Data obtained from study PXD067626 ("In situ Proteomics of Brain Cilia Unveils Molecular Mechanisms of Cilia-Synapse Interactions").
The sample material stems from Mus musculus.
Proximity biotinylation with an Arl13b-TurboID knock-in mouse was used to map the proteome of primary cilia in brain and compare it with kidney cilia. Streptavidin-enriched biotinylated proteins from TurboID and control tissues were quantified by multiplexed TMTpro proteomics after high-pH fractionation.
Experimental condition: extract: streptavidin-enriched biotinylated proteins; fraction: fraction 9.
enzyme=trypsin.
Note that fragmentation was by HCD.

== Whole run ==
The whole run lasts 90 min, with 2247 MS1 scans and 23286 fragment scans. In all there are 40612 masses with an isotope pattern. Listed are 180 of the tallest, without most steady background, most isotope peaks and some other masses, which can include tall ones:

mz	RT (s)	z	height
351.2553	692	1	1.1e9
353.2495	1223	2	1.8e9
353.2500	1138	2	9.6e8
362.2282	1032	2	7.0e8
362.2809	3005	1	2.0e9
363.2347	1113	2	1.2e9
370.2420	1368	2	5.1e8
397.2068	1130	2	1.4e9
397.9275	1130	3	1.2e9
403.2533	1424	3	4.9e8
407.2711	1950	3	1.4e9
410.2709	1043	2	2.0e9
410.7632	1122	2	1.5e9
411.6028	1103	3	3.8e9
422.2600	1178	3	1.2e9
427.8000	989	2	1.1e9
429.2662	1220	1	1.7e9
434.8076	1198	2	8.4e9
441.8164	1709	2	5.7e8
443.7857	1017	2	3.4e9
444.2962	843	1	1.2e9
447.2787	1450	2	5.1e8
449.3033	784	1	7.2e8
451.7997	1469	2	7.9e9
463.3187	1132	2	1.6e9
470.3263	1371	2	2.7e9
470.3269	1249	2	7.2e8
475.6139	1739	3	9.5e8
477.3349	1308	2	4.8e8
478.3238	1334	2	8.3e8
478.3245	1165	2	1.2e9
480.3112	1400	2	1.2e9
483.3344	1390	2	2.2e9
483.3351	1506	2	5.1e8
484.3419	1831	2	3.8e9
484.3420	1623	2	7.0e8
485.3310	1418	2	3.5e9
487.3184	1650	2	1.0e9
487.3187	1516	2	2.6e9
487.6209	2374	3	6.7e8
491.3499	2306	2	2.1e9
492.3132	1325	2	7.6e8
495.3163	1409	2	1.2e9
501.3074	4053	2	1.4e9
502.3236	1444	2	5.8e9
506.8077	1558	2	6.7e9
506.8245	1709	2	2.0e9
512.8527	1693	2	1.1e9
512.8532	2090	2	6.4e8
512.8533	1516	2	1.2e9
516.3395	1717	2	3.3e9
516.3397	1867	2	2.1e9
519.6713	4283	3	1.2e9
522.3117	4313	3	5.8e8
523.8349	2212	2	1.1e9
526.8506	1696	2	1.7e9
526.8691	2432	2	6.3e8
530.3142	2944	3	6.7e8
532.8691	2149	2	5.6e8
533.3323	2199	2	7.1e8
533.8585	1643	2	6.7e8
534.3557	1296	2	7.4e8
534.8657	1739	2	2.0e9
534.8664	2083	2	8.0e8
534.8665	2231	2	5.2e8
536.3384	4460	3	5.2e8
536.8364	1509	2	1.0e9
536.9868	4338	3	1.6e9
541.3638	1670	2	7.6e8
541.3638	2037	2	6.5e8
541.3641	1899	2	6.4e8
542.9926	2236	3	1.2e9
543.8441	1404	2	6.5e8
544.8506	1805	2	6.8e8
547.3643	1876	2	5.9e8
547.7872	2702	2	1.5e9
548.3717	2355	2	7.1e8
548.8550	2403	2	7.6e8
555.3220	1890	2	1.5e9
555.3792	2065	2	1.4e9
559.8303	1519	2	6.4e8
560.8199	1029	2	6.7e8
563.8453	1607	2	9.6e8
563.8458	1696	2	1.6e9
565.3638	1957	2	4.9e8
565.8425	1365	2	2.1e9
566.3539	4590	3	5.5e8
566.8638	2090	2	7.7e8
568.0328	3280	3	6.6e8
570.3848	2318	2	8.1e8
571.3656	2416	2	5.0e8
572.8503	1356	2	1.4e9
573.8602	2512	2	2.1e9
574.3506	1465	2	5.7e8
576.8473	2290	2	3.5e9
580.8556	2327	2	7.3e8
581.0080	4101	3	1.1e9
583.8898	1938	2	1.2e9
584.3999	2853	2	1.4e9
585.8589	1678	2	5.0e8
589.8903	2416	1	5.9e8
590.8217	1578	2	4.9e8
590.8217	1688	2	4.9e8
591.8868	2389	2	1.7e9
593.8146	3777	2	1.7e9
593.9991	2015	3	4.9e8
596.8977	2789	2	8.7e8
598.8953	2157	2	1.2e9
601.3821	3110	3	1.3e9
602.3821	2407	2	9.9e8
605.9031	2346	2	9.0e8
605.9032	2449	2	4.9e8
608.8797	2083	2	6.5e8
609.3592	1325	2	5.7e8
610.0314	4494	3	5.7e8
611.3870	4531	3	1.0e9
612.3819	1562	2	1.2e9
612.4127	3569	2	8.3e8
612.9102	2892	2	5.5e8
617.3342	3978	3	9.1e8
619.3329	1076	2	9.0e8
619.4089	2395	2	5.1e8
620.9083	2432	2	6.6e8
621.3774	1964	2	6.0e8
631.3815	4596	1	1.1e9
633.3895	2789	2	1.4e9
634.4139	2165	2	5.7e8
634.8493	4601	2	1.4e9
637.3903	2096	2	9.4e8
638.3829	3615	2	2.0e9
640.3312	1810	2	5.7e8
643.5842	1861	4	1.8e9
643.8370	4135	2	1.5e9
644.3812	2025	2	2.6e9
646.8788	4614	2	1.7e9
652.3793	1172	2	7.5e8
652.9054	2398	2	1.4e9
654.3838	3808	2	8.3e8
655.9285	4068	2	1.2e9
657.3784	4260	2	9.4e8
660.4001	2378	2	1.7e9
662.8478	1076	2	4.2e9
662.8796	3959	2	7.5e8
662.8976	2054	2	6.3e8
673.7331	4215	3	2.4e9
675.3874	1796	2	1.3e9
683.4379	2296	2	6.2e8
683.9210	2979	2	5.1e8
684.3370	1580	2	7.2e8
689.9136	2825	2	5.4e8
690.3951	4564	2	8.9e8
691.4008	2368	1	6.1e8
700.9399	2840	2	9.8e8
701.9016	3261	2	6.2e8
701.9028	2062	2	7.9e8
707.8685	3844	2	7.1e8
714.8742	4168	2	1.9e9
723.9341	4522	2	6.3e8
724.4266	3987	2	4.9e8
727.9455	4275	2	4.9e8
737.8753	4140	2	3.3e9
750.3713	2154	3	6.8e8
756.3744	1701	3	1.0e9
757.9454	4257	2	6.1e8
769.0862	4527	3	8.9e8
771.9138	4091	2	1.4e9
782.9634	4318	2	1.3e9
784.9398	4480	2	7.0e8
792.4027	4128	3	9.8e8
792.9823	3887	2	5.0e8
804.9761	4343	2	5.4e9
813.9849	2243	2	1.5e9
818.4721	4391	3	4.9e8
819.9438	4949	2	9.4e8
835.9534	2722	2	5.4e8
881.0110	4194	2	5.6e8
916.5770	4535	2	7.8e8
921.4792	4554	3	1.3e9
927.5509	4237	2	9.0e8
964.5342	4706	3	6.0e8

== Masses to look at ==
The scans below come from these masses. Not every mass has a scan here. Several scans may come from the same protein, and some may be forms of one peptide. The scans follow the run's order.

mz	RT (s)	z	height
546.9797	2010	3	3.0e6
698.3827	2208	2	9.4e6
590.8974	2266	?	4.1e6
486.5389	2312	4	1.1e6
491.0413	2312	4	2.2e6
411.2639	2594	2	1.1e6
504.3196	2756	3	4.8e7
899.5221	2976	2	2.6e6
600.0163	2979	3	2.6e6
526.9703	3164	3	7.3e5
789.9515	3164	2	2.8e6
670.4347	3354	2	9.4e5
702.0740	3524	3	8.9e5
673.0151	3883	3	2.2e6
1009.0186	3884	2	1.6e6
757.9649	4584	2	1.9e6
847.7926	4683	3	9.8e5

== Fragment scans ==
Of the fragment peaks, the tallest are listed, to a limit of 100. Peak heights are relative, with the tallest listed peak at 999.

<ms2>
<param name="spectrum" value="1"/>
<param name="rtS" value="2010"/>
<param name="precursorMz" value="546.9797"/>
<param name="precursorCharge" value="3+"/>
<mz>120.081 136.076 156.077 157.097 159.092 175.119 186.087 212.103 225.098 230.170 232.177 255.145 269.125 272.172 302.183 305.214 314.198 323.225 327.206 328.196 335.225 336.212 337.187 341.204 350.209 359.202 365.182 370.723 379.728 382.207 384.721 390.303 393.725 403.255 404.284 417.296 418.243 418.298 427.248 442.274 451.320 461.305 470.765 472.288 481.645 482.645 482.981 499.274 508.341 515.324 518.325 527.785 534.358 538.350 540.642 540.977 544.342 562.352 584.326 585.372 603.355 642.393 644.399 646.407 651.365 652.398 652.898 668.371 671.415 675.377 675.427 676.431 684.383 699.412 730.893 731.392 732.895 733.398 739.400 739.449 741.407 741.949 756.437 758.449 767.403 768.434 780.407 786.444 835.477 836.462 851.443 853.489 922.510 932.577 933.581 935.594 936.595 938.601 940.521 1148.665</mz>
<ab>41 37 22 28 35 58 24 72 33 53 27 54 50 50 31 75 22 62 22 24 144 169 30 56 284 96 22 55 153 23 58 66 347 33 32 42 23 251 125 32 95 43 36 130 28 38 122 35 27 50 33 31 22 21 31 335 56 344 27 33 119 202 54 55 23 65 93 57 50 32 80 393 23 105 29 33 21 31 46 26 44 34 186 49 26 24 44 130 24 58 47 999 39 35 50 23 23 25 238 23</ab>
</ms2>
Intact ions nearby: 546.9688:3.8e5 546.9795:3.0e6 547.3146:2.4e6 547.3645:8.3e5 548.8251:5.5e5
Call: [TMTpro]-VGTHSPNGLLSPR
Probability correct: 99%
Peak assignments: 175.119 y1 | 212.103 internal PN | 225.098 internal HS | 255.145 y2-NH3 | 269.125 internal PNG | 272.172 y2 | 305.214 whole tag | 341.204 b4-H2O^2+ | 350.209 b4^2+ | 359.202 y3 | 382.207 internal PNGL | 384.721 b5-H2O^2+ | 393.725 b5^2+ | 404.284 b1 | 418.243 y8-H2O^2+ | 427.248 y8^2+ | 461.305 b2 | 470.765 y9^2+ | 472.288 y4 | 499.274 b7^2+ | 527.785 b8^2+ | 534.358 a3 | 540.977 precursor-H2O^3+ | 544.342 b3-H2O | 562.352 b3 | 584.326 b9^2+ | 585.372 y5 | 642.393 y6 | 671.415 a4 | 675.377 b11-H2O^2+ | 684.383 b11^2+ | 699.412 b4 | 756.437 y7 | 758.449 a5 | 768.434 b5-H2O | 786.444 b5 | 835.477 y8-H2O | 836.462 y8-NH3 | 853.489 y8 | 922.510 y9-H2O | 940.521 y9

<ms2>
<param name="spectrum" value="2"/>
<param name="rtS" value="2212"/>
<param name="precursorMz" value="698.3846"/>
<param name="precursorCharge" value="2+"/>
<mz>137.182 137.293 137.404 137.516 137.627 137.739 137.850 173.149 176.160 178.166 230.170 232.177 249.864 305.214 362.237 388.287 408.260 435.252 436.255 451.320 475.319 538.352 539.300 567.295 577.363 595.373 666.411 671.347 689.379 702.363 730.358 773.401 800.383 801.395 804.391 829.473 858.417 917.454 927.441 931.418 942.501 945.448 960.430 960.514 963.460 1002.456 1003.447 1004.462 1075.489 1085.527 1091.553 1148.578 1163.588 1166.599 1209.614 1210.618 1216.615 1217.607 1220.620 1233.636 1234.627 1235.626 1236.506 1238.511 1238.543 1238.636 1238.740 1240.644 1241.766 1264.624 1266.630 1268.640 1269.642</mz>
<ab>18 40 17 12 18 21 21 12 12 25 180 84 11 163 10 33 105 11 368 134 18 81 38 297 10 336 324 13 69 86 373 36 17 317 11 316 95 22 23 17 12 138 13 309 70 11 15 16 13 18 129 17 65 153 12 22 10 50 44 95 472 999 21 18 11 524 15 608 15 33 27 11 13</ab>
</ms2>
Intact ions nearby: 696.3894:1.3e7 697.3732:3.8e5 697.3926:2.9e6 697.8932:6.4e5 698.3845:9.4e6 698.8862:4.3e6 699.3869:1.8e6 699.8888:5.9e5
Call: [TMTpro]-MMYAGSK[TMTpro]
Probability correct: 99%
Peak assignments: 305.214 whole tag | 408.260 a1 | 436.255 b1 | 451.320 y1 | 538.352 y2 | 539.300 a2 | 567.295 b2 | 577.363 y3-H2O | 595.373 y3 | 666.411 y4 | 689.379 precursor-H2O^2+ | 702.363 a3 | 730.358 b3 | 773.401 a4 | 801.395 b4 | 829.473 y5 | 858.417 b5 | 917.454 a6 | 927.441 b6-H2O | 942.501 y6-H2O | 945.448 b6 | 960.514 y6

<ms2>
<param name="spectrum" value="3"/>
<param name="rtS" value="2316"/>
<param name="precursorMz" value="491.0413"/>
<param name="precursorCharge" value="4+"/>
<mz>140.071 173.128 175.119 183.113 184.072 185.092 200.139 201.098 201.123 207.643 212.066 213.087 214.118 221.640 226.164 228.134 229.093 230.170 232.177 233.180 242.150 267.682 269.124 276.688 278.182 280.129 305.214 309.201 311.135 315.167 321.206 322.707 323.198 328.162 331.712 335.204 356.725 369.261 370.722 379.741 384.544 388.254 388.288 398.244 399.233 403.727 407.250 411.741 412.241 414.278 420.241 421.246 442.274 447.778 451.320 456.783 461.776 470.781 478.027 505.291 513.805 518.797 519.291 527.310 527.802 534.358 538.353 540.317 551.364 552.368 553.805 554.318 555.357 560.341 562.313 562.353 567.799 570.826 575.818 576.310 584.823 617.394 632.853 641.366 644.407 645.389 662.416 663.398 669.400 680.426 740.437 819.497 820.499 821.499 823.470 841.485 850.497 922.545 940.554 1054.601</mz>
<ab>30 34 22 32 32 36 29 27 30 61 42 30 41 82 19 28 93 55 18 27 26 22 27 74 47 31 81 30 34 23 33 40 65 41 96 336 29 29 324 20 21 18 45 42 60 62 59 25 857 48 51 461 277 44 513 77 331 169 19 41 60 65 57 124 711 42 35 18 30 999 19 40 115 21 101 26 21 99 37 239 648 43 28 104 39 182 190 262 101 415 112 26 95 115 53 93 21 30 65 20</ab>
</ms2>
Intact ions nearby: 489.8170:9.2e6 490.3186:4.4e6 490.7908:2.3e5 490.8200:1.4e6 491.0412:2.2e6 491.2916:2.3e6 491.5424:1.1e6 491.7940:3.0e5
Call: [TMTpro]-HLNATVNNLQTK[TMTpro]
Probability correct: 99%
Peak assignments: 173.128 internal TV-CO | 183.113 internal TV-H2O | 200.139 internal LN-CO | 201.098 internal NN-CO | 201.123 internal TV | 214.118 internal VN | 221.640 b1^2+ | 226.164 y1^2+ | 228.134 internal LN | 229.093 internal NN | 242.150 internal LQ | 267.682 y2-H2O^2+ | 276.688 y2^2+ | 278.182 b2^2+ | 305.214 whole tag | 315.167 internal TVN | 328.162 internal VNN | 331.712 y3-H2O^2+ | 335.204 b3^2+ | 370.722 b4^2+ | 388.254 y4-H2O^2+ | 412.241 b5-H2O^2+ | 414.278 a1 | 421.246 b5^2+ | 442.274 b1 | 451.320 y1 | 461.776 b6-H2O^2+ | 470.781 b6^2+ | 518.797 b7-H2O^2+ | 519.291 b7-NH3^2+ | 527.802 b7^2+ | 534.358 y2-H2O | 552.368 y2 | 555.357 b2 | 575.818 b8-H2O^2+ | 576.310 b8-NH3^2+ | 584.823 b8^2+ | 632.853 b9-NH3^2+ | 641.366 b9^2+ | 662.416 y3-H2O | 663.398 y3-NH3 | 669.400 b3 | 680.426 y3 | 740.437 b4 | 823.470 b5-H2O | 841.485 b5 | 922.545 b6-H2O | 940.554 b6 | 1054.601 b7

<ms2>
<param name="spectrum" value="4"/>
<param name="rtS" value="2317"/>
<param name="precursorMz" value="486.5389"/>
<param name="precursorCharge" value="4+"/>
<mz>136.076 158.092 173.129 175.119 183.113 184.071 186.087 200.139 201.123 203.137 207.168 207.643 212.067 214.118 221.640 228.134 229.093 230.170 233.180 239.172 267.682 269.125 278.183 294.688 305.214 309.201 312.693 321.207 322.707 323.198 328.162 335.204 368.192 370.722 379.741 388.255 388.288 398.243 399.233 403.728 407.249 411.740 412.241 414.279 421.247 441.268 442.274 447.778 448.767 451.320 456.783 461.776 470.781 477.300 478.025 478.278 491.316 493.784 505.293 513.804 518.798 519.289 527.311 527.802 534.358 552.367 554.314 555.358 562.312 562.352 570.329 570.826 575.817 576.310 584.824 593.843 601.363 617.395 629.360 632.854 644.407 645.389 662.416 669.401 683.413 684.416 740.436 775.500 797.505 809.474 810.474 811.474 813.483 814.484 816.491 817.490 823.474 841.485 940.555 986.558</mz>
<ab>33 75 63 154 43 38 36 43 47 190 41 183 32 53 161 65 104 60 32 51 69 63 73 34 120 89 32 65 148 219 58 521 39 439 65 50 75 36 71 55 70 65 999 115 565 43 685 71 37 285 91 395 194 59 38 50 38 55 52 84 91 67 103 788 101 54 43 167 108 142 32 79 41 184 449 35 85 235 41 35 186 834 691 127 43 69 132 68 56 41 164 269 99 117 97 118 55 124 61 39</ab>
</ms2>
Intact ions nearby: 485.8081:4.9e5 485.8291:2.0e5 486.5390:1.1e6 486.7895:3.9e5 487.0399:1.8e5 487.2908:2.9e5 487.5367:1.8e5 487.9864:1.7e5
Compared with scan 3, the neutral mass is about 18.01 Da lighter. The peaks in common include scan 3's b4^2+, b5, b5^2+, b6, b6^2+, b7^2+, b8^2+ and y1. Shifted by that mass, divided by the ion's charge: scan 3's y2 to 534.358, y2^2+ to 267.682, y3 to 662.416.
Call: [TMTpro]-HLNATVNNLQT[Dehydrated]K[TMTpro]
Probability correct: 85%
Other candidates: another sequence or form (prob. 15%)
Peak assignments: 158.092 internal NA-CO | 173.129 internal TV-CO | 183.113 internal TV-H2O | 186.087 internal NA | 200.139 internal LN-CO | 201.123 internal TV | 214.118 internal VN | 221.640 b1^2+ | 228.134 internal LN | 229.093 internal NN | 267.682 y2^2+ | 278.183 b2^2+ | 305.214 whole tag | 322.707 y3-H2O^2+ | 323.198 y3-NH3^2+ | 328.162 internal VNN | 335.204 b3^2+ | 370.722 b4^2+ | 379.741 y4-NH3^2+ | 388.255 y4^2+ | 412.241 b5-H2O^2+ | 414.279 a1 | 421.247 b5^2+ | 442.274 b1 | 451.320 y1 | 461.776 b6-H2O^2+ | 470.781 b6^2+ | 493.784 y6-NH3^2+ | 518.798 b7-H2O^2+ | 519.289 b7-NH3^2+ | 527.802 b7^2+ | 534.358 y2 | 555.358 b2 | 575.817 b8-H2O^2+ | 576.310 b8-NH3^2+ | 584.824 b8^2+ | 593.843 y8-NH3^2+ | 629.360 y9-NH3^2+ | 632.854 b9-NH3^2+ | 644.407 y3-H2O | 645.389 y3-NH3 | 662.416 y3 | 669.401 b3 | 740.436 b4 | 775.500 y4 | 823.474 b5-H2O | 841.485 b5 | 940.555 b6 | 986.558 y6-NH3

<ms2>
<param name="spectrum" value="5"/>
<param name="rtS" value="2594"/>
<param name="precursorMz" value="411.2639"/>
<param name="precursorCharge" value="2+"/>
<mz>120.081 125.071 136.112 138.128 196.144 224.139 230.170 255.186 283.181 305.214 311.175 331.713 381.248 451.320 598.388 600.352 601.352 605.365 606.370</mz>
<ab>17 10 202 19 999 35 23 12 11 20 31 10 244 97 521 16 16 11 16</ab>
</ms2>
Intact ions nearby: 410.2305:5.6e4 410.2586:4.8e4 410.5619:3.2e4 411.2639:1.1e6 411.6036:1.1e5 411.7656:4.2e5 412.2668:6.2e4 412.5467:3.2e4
Call: no peptide assigned

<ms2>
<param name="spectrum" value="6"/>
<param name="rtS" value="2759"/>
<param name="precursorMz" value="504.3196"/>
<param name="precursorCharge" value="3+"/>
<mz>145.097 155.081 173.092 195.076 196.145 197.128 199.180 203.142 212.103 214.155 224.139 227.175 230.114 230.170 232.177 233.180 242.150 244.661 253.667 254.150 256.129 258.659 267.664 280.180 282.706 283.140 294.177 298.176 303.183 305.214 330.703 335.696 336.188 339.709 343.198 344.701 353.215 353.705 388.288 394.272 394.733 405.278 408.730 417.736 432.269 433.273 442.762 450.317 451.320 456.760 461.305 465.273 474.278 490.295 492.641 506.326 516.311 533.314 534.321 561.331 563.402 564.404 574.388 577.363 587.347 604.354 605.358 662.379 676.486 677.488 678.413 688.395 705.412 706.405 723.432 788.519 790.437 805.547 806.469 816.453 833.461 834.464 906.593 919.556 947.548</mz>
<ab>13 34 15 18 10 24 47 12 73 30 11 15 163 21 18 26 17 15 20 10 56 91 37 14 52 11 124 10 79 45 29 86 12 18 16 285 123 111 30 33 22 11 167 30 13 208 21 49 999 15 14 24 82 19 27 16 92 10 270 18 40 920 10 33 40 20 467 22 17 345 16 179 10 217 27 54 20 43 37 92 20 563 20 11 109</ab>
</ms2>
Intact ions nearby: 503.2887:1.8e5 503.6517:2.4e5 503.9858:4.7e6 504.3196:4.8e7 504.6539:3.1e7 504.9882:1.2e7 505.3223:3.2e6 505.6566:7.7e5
Call: [TMTpro]-QTATQLLK[TMTpro]
Probability correct: 99%
Peak assignments: 145.097 internal TA-CO | 155.081 internal TA-H2O | 173.092 internal TA | 199.180 internal LL-CO | 212.103 internal TQ-H2O | 214.155 internal QL-CO | 227.175 internal LL | 230.114 internal TQ | 242.150 internal QL | 282.706 y2^2+ | 305.214 whole tag | 343.198 internal TQL | 405.278 a1 | 433.273 b1 | 451.320 y1 | 506.326 a2 | 516.311 b2-H2O | 534.321 b2 | 564.404 y2 | 577.363 a3 | 587.347 b3-H2O | 605.358 b3 | 677.488 y3 | 678.413 a4 | 688.395 b4-H2O | 706.405 b4 | 788.519 y4-NH3 | 805.547 y4 | 806.469 a5 | 816.453 b5-H2O | 834.464 b5 | 906.593 y5 | 919.556 a6 | 947.548 b6

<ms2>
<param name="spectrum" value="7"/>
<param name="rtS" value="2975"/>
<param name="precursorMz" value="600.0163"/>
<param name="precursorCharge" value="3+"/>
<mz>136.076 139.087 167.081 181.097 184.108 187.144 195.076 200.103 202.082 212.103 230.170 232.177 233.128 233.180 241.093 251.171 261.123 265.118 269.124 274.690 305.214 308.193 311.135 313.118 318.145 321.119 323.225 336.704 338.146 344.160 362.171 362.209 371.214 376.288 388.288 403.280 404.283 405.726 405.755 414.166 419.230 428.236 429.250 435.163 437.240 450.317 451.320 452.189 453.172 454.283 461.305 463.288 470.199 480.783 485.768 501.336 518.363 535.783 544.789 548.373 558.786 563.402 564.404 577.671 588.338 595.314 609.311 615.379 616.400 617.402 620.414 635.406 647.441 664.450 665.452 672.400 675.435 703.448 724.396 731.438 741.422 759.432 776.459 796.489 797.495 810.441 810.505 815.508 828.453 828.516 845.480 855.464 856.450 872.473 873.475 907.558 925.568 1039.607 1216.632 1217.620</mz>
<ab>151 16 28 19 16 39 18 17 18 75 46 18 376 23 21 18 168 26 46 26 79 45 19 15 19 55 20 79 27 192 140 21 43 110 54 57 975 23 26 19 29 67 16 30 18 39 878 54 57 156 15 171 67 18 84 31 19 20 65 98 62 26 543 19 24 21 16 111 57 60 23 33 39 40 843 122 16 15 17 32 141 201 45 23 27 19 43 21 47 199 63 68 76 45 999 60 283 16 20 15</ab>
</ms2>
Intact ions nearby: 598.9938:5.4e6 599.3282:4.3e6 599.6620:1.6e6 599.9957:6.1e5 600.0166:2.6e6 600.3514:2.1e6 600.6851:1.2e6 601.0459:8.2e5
Call: [TMTpro]-VPNGSNPYTLK[TMTpro]
Probability correct: 99%
Peak assignments: 136.076 Imm-Y | 184.108 internal PN-CO | 202.082 internal SN | 212.103 internal PN | 233.128 internal PY-CO | 261.123 internal PY | 265.118 internal YT | 269.124 internal PNG | 305.214 whole tag | 344.160 internal PYT-H2O | 362.171 internal PYT | 376.288 a1 | 404.283 b1 | 405.755 y4-H2O^2+ | 451.320 y1 | 454.283 y5-H2O^2+ | 463.288 y5^2+ | 470.199 internal PNGSN | 501.336 b2 | 564.404 y2 | 615.379 b3 | 647.441 y3-H2O | 665.452 y3 | 672.400 b4 | 731.438 a5 | 741.422 b5-H2O | 759.432 b5 | 810.505 y4-H2O | 828.516 y4 | 845.480 a6 | 855.464 b6-H2O | 856.450 b6-NH3 | 873.475 b6 | 907.558 y5-H2O | 925.568 y5 | 1039.607 y6 | 1216.632 b9-H2O | 1217.620 b9-NH3

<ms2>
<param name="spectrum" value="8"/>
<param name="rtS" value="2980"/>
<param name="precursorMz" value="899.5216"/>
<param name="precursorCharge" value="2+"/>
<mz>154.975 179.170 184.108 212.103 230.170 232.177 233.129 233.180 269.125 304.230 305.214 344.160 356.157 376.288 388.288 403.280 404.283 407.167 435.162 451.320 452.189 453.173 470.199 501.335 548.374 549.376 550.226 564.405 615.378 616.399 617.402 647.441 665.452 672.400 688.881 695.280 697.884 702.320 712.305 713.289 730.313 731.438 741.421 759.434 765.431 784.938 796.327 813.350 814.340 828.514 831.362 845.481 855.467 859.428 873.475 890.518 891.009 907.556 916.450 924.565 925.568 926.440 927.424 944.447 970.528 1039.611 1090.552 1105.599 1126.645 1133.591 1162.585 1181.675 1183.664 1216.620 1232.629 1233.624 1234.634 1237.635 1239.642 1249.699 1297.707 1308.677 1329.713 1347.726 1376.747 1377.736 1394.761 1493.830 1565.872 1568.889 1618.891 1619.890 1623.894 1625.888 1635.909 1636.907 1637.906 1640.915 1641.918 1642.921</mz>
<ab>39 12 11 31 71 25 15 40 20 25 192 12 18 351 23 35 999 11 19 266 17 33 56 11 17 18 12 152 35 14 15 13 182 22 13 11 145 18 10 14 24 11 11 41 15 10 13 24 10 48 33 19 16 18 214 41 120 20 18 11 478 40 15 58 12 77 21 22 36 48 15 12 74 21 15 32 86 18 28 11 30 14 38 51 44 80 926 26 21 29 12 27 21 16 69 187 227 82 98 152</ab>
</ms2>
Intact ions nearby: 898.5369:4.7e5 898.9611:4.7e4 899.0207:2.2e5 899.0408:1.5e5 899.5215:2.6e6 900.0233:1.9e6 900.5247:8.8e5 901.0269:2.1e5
Same neutral mass as scan 7, in a different charge state and at about the same time. The peaks in common include scan 7's b5, b6, y1, y2, y3, y4, y5 and y6.
Call: [TMTpro]-VPNGSNPYTLK[TMTpro]
Probability correct: 99%
Peak assignments: 184.108 internal PN-CO | 212.103 internal PN | 269.125 internal PNG | 305.214 whole tag | 356.157 internal PNGS | 376.288 a1 | 404.283 b1 | 451.320 y1 | 470.199 internal PNGSN | 501.335 b2 | 564.405 y2 | 615.378 b3 | 647.441 y3-H2O | 665.452 y3 | 672.400 b4 | 688.881 y10-H2O^2+ | 697.884 y10^2+ | 731.438 a5 | 741.421 b5-H2O | 759.434 b5 | 828.514 y4 | 845.481 a6 | 855.467 b6-H2O | 873.475 b6 | 890.518 precursor-H2O^2+ | 891.009 precursor-NH3^2+ | 907.556 y5-H2O | 925.568 y5 | 970.528 b7 | 1039.611 y6 | 1105.599 a8 | 1126.645 y7 | 1133.591 b8 | 1183.664 y8 | 1216.620 b9-H2O | 1234.634 b9 | 1297.707 y9 | 1329.713 b10-H2O | 1347.726 b10 | 1376.747 y10-H2O | 1377.736 y10-NH3 | 1394.761 y10

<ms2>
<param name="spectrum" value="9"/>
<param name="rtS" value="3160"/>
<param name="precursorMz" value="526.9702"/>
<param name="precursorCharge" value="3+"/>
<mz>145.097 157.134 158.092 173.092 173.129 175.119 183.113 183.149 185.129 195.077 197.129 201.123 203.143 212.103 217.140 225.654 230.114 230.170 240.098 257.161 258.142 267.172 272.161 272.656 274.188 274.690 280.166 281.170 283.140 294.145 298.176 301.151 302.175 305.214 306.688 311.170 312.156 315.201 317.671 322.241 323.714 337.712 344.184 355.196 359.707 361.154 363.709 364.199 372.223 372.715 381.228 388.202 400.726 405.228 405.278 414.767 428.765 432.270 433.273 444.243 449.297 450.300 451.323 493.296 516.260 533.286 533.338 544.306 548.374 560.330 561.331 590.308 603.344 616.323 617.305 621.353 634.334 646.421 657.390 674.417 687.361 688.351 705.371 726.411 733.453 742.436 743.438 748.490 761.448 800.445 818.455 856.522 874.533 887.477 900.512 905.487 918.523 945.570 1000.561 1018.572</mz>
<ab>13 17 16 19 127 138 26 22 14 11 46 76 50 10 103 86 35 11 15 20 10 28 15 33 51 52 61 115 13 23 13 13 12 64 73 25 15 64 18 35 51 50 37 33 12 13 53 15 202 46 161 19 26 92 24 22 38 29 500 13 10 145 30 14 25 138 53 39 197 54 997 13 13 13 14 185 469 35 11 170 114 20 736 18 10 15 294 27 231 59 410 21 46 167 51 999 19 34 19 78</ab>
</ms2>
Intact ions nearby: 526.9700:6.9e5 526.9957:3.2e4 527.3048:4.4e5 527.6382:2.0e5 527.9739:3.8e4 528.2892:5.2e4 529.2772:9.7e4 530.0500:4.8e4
Call: [TMTpro]-QQISLATQMVR
Probability correct: 99%
Peak assignments: 145.097 internal AT-CO | 157.134 internal LA-CO | 158.092 y1-NH3 | 173.092 internal AT | 173.129 internal IS-CO | 175.119 y1 | 183.113 internal IS-H2O | 185.129 internal LA | 201.123 internal IS | 212.103 internal TQ-H2O | 230.114 internal TQ | 257.161 y2-NH3 | 272.161 internal SLA | 274.188 y2 | 283.140 internal ATQ-H2O | 301.151 internal ATQ | 305.214 whole tag | 317.671 y5^2+ | 344.184 y6-H2O^2+ | 361.154 internal TQM | 388.202 y3-NH3 | 400.726 y7-H2O^2+ | 405.228 y3 | 405.278 a1 | 433.273 b1 | 444.243 y8-H2O^2+ | 516.260 y4-NH3 | 533.286 y4 | 533.338 a2 | 544.306 b2-NH3 | 561.331 b2 | 616.323 y5-H2O | 617.305 y5-NH3 | 634.334 y5 | 646.421 a3 | 657.390 b3-NH3 | 674.417 b3 | 687.361 y6-H2O | 688.351 y6-NH3 | 705.371 y6 | 733.453 a4 | 743.438 b4-H2O | 761.448 b4 | 800.445 y7-H2O | 818.455 y7 | 856.522 b5-H2O | 874.533 b5 | 887.477 y8-H2O | 905.487 y8 | 945.570 b6 | 1000.561 y9-H2O | 1018.572 y9

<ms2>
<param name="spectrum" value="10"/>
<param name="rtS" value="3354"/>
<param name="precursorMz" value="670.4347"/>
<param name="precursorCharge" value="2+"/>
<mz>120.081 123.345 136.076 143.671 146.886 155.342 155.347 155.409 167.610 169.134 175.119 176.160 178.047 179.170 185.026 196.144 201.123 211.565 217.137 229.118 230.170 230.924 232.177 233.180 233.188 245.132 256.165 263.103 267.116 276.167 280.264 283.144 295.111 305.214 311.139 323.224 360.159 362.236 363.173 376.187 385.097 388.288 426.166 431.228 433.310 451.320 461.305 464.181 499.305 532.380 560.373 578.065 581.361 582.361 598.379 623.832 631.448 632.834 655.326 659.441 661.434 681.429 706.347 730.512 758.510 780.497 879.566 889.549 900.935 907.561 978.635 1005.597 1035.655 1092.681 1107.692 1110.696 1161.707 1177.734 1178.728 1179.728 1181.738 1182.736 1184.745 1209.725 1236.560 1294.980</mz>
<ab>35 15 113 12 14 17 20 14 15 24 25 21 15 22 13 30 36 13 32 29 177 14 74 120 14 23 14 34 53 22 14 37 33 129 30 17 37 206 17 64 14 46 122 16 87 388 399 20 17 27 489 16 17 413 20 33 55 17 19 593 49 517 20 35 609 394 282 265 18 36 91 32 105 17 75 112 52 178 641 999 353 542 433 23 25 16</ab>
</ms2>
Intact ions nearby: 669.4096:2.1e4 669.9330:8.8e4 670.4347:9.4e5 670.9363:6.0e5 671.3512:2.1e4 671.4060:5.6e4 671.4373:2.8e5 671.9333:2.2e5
Call: [TMTpro]-GVVVVMK[TMTpro]
Probability correct: 99%
Peak assignments: 305.214 whole tag | 362.236 b1 | 433.310 a2 | 451.320 y1 | 461.305 b2 | 532.380 a3 | 560.373 b3 | 582.361 y2 | 631.448 a4 | 659.441 b4 | 661.434 precursor-H2O^2+ | 681.429 y3 | 730.512 a5 | 758.510 b5 | 780.497 y4 | 879.566 y5 | 889.549 b6 | 978.635 y6

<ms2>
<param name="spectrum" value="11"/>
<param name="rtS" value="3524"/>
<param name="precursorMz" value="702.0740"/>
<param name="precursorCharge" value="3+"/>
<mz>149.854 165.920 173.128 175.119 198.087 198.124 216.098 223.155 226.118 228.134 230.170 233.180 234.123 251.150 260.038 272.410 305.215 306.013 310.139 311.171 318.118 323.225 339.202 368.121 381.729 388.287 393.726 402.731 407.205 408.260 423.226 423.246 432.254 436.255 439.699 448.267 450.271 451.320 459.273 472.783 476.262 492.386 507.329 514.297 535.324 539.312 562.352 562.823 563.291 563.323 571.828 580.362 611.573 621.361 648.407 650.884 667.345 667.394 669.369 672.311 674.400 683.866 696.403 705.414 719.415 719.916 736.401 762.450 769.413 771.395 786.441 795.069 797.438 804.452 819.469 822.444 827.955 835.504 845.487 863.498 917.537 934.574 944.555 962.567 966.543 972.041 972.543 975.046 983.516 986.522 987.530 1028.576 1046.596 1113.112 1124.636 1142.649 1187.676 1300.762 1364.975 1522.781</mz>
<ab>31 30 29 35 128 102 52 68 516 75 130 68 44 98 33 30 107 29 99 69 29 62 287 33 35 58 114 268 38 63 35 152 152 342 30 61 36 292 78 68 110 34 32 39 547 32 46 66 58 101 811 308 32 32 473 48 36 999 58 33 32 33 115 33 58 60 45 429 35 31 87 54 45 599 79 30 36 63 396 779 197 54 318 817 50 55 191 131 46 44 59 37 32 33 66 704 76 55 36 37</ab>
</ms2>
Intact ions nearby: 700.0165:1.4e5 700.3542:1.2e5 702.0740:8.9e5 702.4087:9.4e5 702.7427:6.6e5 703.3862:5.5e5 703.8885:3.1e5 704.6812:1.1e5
Call: [TMTpro]-MVINTVPQLHSEK[TMTpro]
Probability correct: 99%
Peak assignments: 198.087 internal NT-H2O | 198.124 internal PQ-CO | 216.098 internal NT | 223.155 internal LH-CO | 226.118 internal PQ | 228.134 internal IN | 251.150 internal LH | 305.215 whole tag | 339.202 internal PQL | 393.726 y4-H2O^2+ | 402.731 y4^2+ | 408.260 a1 | 436.255 b1 | 450.271 y5-H2O^2+ | 451.320 y1 | 459.273 y5^2+ | 476.262 internal PQLH | 507.329 a2 | 514.297 y6-H2O^2+ | 535.324 b2 | 562.352 y2-H2O | 562.823 y7-H2O^2+ | 563.291 internal PQLHS | 571.828 y7^2+ | 580.362 y2 | 621.361 y8^2+ | 648.407 b3 | 667.394 y3 | 696.403 precursor-NH3^3+ | 719.415 b10^2+ | 719.916 b10^2+ 13C | 762.450 b4 | 786.441 y4-H2O | 804.452 y4 | 835.504 a5 | 845.487 b5-H2O | 863.498 b5 | 917.537 y5 | 934.574 a6 | 944.555 b6-H2O | 962.567 b6 | 1028.576 y6-NH3 | 1124.636 y7-H2O | 1142.649 y7 | 1187.676 b8 | 1300.762 b9

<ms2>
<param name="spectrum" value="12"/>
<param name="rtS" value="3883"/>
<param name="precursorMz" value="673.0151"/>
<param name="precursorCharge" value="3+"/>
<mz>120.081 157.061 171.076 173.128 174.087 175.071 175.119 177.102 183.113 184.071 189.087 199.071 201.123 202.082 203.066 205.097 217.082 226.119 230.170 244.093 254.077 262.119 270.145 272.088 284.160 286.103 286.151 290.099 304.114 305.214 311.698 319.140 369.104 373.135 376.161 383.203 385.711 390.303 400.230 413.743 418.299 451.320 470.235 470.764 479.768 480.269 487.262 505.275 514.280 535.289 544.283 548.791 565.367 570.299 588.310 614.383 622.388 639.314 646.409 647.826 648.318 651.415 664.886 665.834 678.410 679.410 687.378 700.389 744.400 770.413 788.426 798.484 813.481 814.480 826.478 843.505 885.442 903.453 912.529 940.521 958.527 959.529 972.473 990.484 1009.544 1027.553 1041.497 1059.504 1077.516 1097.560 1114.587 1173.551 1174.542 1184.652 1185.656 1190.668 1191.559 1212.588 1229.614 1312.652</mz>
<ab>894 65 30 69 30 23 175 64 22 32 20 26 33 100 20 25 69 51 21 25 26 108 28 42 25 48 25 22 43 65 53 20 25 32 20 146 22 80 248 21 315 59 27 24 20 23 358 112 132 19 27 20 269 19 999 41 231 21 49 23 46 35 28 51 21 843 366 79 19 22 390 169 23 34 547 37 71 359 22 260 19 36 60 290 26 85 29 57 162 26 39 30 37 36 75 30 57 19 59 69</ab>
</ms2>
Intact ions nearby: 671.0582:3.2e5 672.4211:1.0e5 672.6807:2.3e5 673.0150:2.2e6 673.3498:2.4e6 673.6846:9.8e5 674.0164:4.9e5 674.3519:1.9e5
Call: [TMTpro]-LFGGFNSSDTVTSPQR
Probability correct: 99%
Peak assignments: 120.081 Imm-F | 157.061 internal SS-H2O | 171.076 internal TS-H2O | 173.128 internal TV-CO | 174.087 internal NS-CO | 175.071 internal SS | 175.119 y1 | 177.102 internal FG-CO | 183.113 internal TV-H2O | 184.071 internal NS-H2O | 189.087 internal TS | 199.071 internal DT-H2O | 201.123 internal TV | 202.082 internal NS | 203.066 internal SD | 205.097 internal FG | 217.082 internal DT | 226.119 internal PQ | 262.119 internal FN | 272.088 internal SSD-H2O | 286.103 internal SDT-H2O | 286.151 y2-NH3 | 290.099 internal SSD | 304.114 internal SDT | 305.214 whole tag | 319.140 internal GFN | 376.161 internal GGFN | 383.203 y3-NH3 | 385.711 y7-H2O^2+ | 390.303 a1 | 400.230 y3 | 418.299 b1 | 470.235 y4-NH3 | 487.262 y4 | 565.367 b2 | 570.299 y5-H2O | 588.310 y5 | 622.388 b3 | 651.415 a4 | 679.410 b4 | 687.378 y6 | 770.413 y7-H2O | 788.426 y7 | 798.484 a5 | 826.478 b5 | 885.442 y8-H2O | 903.453 y8 | 912.529 a6 | 940.521 b6 | 972.473 y9-H2O | 990.484 y9 | 1009.544 b7-H2O | 1027.553 b7 | 1059.504 y10-H2O | 1077.516 y10 | 1097.560 b8-NH3 | 1114.587 b8 | 1173.551 y11-H2O | 1174.542 y11-NH3 | 1191.559 y11 | 1212.588 b9-NH3 | 1229.614 b9 | 1312.652 b10-H2O

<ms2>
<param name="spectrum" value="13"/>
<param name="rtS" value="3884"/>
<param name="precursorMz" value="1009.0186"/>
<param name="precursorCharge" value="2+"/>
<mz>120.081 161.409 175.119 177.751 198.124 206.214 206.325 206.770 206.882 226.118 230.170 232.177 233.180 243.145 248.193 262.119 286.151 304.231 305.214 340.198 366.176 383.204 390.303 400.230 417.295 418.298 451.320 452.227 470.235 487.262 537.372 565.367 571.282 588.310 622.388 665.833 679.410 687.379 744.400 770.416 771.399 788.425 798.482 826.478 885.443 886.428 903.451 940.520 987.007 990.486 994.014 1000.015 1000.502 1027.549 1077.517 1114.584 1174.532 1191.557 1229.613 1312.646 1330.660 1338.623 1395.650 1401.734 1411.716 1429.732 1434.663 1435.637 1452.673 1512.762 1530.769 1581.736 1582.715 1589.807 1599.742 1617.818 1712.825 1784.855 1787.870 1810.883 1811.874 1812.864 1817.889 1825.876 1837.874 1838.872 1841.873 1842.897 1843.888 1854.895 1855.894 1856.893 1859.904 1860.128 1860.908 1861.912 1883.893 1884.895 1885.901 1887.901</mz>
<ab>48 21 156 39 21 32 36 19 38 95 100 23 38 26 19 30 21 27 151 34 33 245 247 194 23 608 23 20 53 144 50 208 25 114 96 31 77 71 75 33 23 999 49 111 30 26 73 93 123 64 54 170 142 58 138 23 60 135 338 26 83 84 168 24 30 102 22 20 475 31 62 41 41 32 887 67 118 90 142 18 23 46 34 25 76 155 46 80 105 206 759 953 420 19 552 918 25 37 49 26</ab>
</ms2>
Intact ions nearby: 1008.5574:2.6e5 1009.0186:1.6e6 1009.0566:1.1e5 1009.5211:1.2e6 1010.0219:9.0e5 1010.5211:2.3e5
The same neutral mass as scan 12, in a different charge state and at about the same time. Shared peaks include scan 12's y4, y5, y6, y7, y8, y9, y10 and y11.
Call: [TMTpro]-LFGGFNSSDTVTSPQR
Probability correct: 99%
Peak assignments: 120.081 Imm-F | 175.119 y1 | 198.124 internal PQ-CO | 226.118 internal PQ | 262.119 internal FN | 286.151 y2-NH3 | 305.214 whole tag | 383.204 y3-NH3 | 390.303 a1 | 400.230 y3 | 418.298 b1 | 452.227 y8^2+ | 470.235 y4-NH3 | 487.262 y4 | 537.372 a2 | 565.367 b2 | 571.282 y5-NH3 | 588.310 y5 | 622.388 b3 | 679.410 b4 | 687.379 y6 | 770.416 y7-H2O | 771.399 y7-NH3 | 788.425 y7 | 798.482 a5 | 826.478 b5 | 885.443 y8-H2O | 886.428 y8-NH3 | 903.451 y8 | 940.520 b6 | 990.486 y9 | 1000.015 precursor-H2O^2+ | 1000.502 precursor-NH3^2+ | 1027.549 b7 | 1077.517 y10 | 1114.584 b8 | 1174.532 y11-NH3 | 1191.557 y11 | 1229.613 b9 | 1312.646 b10-H2O | 1330.660 b10 | 1338.623 y12 | 1395.650 y13 | 1401.734 a11 | 1411.716 b11-H2O | 1429.732 b11 | 1434.663 y14-H2O | 1435.637 y14-NH3 | 1452.673 y14 | 1512.762 b12-H2O | 1530.769 b12 | 1581.736 y15-H2O | 1582.715 y15-NH3 | 1589.807 a13 | 1599.742 y15 | 1617.818 b13

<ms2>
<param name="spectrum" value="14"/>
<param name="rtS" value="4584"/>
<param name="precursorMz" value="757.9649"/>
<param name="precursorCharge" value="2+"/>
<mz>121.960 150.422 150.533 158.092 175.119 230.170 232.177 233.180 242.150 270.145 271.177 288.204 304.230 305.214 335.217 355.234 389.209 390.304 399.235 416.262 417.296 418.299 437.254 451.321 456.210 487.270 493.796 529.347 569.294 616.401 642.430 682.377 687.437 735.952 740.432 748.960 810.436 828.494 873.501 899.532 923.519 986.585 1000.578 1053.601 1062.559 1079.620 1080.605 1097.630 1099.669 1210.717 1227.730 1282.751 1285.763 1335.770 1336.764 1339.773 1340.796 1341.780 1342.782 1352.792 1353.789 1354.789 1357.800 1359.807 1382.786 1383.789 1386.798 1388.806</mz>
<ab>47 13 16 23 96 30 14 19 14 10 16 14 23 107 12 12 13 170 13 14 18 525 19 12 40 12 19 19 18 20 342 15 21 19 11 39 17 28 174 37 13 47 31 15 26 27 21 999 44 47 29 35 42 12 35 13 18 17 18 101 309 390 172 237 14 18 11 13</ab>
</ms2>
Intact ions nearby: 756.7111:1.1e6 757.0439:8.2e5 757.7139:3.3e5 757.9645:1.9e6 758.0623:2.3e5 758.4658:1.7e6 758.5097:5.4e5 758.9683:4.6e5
Call: [TMTpro]-LPTAADLLQIR
Probability correct: 99%
Peak assignments: 158.092 y1-NH3 | 175.119 y1 | 242.150 internal LQ | 270.145 internal PTA | 271.177 y2-NH3 | 288.204 y2 | 305.214 whole tag | 355.234 internal LLQ | 390.304 a1 | 399.235 y3-NH3 | 416.262 y3 | 418.299 b1 | 456.210 internal PTAAD | 529.347 y4 | 569.294 internal PTAADL | 616.401 b3 | 642.430 y5 | 687.437 b4 | 740.432 y6-NH3 | 748.960 precursor-H2O^2+ | 828.494 y7 | 873.501 b6 | 899.532 y8 | 986.585 b7 | 1000.578 y9 | 1079.620 y10-H2O | 1080.605 y10-NH3 | 1097.630 y10 | 1099.669 b8 | 1227.730 b9

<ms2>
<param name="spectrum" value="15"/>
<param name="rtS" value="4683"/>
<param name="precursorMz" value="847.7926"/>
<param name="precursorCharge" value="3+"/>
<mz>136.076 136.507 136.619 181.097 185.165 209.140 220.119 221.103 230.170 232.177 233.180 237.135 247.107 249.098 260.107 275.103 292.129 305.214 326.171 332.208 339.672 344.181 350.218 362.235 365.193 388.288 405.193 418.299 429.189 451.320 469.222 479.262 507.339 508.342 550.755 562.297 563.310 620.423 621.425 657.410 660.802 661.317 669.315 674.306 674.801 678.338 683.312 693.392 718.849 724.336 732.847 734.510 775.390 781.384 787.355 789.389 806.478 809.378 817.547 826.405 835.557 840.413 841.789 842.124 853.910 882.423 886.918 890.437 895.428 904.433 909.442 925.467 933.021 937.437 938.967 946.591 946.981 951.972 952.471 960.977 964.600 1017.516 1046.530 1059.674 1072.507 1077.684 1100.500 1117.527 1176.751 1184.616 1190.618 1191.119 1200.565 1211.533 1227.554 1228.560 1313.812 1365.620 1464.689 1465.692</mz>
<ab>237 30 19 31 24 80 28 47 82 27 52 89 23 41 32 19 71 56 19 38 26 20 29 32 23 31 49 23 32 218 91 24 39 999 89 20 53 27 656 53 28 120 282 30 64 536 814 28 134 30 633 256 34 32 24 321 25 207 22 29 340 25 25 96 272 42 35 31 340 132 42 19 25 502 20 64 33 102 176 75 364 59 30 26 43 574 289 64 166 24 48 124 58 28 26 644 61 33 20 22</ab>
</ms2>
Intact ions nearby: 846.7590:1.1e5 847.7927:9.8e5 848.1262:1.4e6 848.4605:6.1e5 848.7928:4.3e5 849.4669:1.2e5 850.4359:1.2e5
Call: [TMTpro]-GSNDMQYQHVIETLIGK[TMTpro]
Probability correct: 99%
Peak assignments: 136.076 Imm-Y | 209.140 internal HV-CO | 237.135 internal HV | 260.107 internal MQ | 292.129 internal QY | 305.214 whole tag | 326.171 internal IET-H2O | 344.181 internal IET | 350.218 internal HVI | 362.235 b1 | 365.193 internal QHV | 429.189 internal YQH | 451.320 y1 | 479.262 internal HVIE | 508.342 y2 | 563.310 b3 | 621.425 y3 | 657.410 y9^2+ | 661.317 b4-NH3 | 674.306 b9-H2O^2+ | 674.801 b9-NH3^2+ | 678.338 b4 | 683.312 b9^2+ | 724.336 b10-NH3^2+ | 732.847 b10^2+ | 734.510 y4 | 781.384 a5 | 789.389 b11^2+ | 809.378 b5 | 817.547 y5-H2O | 835.557 y5 | 841.789 precursor-H2O^3+ | 842.124 precursor-NH3^3+ | 853.910 b12^2+ | 895.428 b13-H2O^2+ | 904.433 b13^2+ | 909.442 a6 | 937.437 b6 | 946.591 y6-H2O | 951.972 b14-H2O^2+ | 952.471 b14-NH3^2+ | 960.977 b14^2+ | 964.600 y6 | 1017.516 b15^2+ | 1059.674 y7-H2O | 1072.507 a7 | 1077.684 y7 | 1100.500 b7 | 1176.751 y8 | 1200.565 a8 | 1211.533 b8-NH3 | 1228.560 b8 | 1313.812 y9 | 1365.620 b9 | 1464.689 b10 | 1465.692 b10 13C

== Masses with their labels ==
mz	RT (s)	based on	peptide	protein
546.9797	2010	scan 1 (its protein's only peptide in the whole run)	[TMTpro]-VGTHSPNGLLSPR	Cpt1c (rests on one peptide)
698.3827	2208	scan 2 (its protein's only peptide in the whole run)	[TMTpro]-MMYAGSK[TMTpro]	Gmfb (or a close relative) (rests on one peptide)
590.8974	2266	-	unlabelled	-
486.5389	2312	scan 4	[TMTpro]-HLNATVNNLQT[Dehydrated]K[TMTpro]	Rufy3
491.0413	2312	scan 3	[TMTpro]-HLNATVNNLQTK[TMTpro]	Rufy3
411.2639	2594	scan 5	unlabelled	-
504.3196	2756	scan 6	[TMTpro]-QTATQLLK[TMTpro]	Rpl7a
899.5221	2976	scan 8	[TMTpro]-VPNGSNPYTLK[TMTpro]	Hnrnpll
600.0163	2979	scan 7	[TMTpro]-VPNGSNPYTLK[TMTpro]	Hnrnpll
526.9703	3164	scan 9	[TMTpro]-QQISLATQMVR	Cct5
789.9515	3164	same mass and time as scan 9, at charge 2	[TMTpro]-QQISLATQMVR	Cct5
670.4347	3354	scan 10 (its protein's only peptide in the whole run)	[TMTpro]-GVVVVMK[TMTpro]	Rpl28 (rests on one peptide)
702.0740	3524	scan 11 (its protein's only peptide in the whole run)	[TMTpro]-MVINTVPQLHSEK[TMTpro]	Sema4d (rests on one peptide)
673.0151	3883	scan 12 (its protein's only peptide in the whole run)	[TMTpro]-LFGGFNSSDTVTSPQR	Src (rests on one peptide)
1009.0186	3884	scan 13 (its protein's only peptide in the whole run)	[TMTpro]-LFGGFNSSDTVTSPQR	Src (rests on one peptide)
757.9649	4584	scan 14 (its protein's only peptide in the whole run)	[TMTpro]-LPTAADLLQIR	Atp9a (rests on one peptide)
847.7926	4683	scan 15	[TMTpro]-GSNDMQYQHVIETLIGK[TMTpro]	Cct5

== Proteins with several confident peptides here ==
- Scans 9 and 15: 2 peptides of T-complex protein 1 subunit epsilon (Cct5, P80316). These scans cover residues 497-513 and 515-525 of its 541 residues.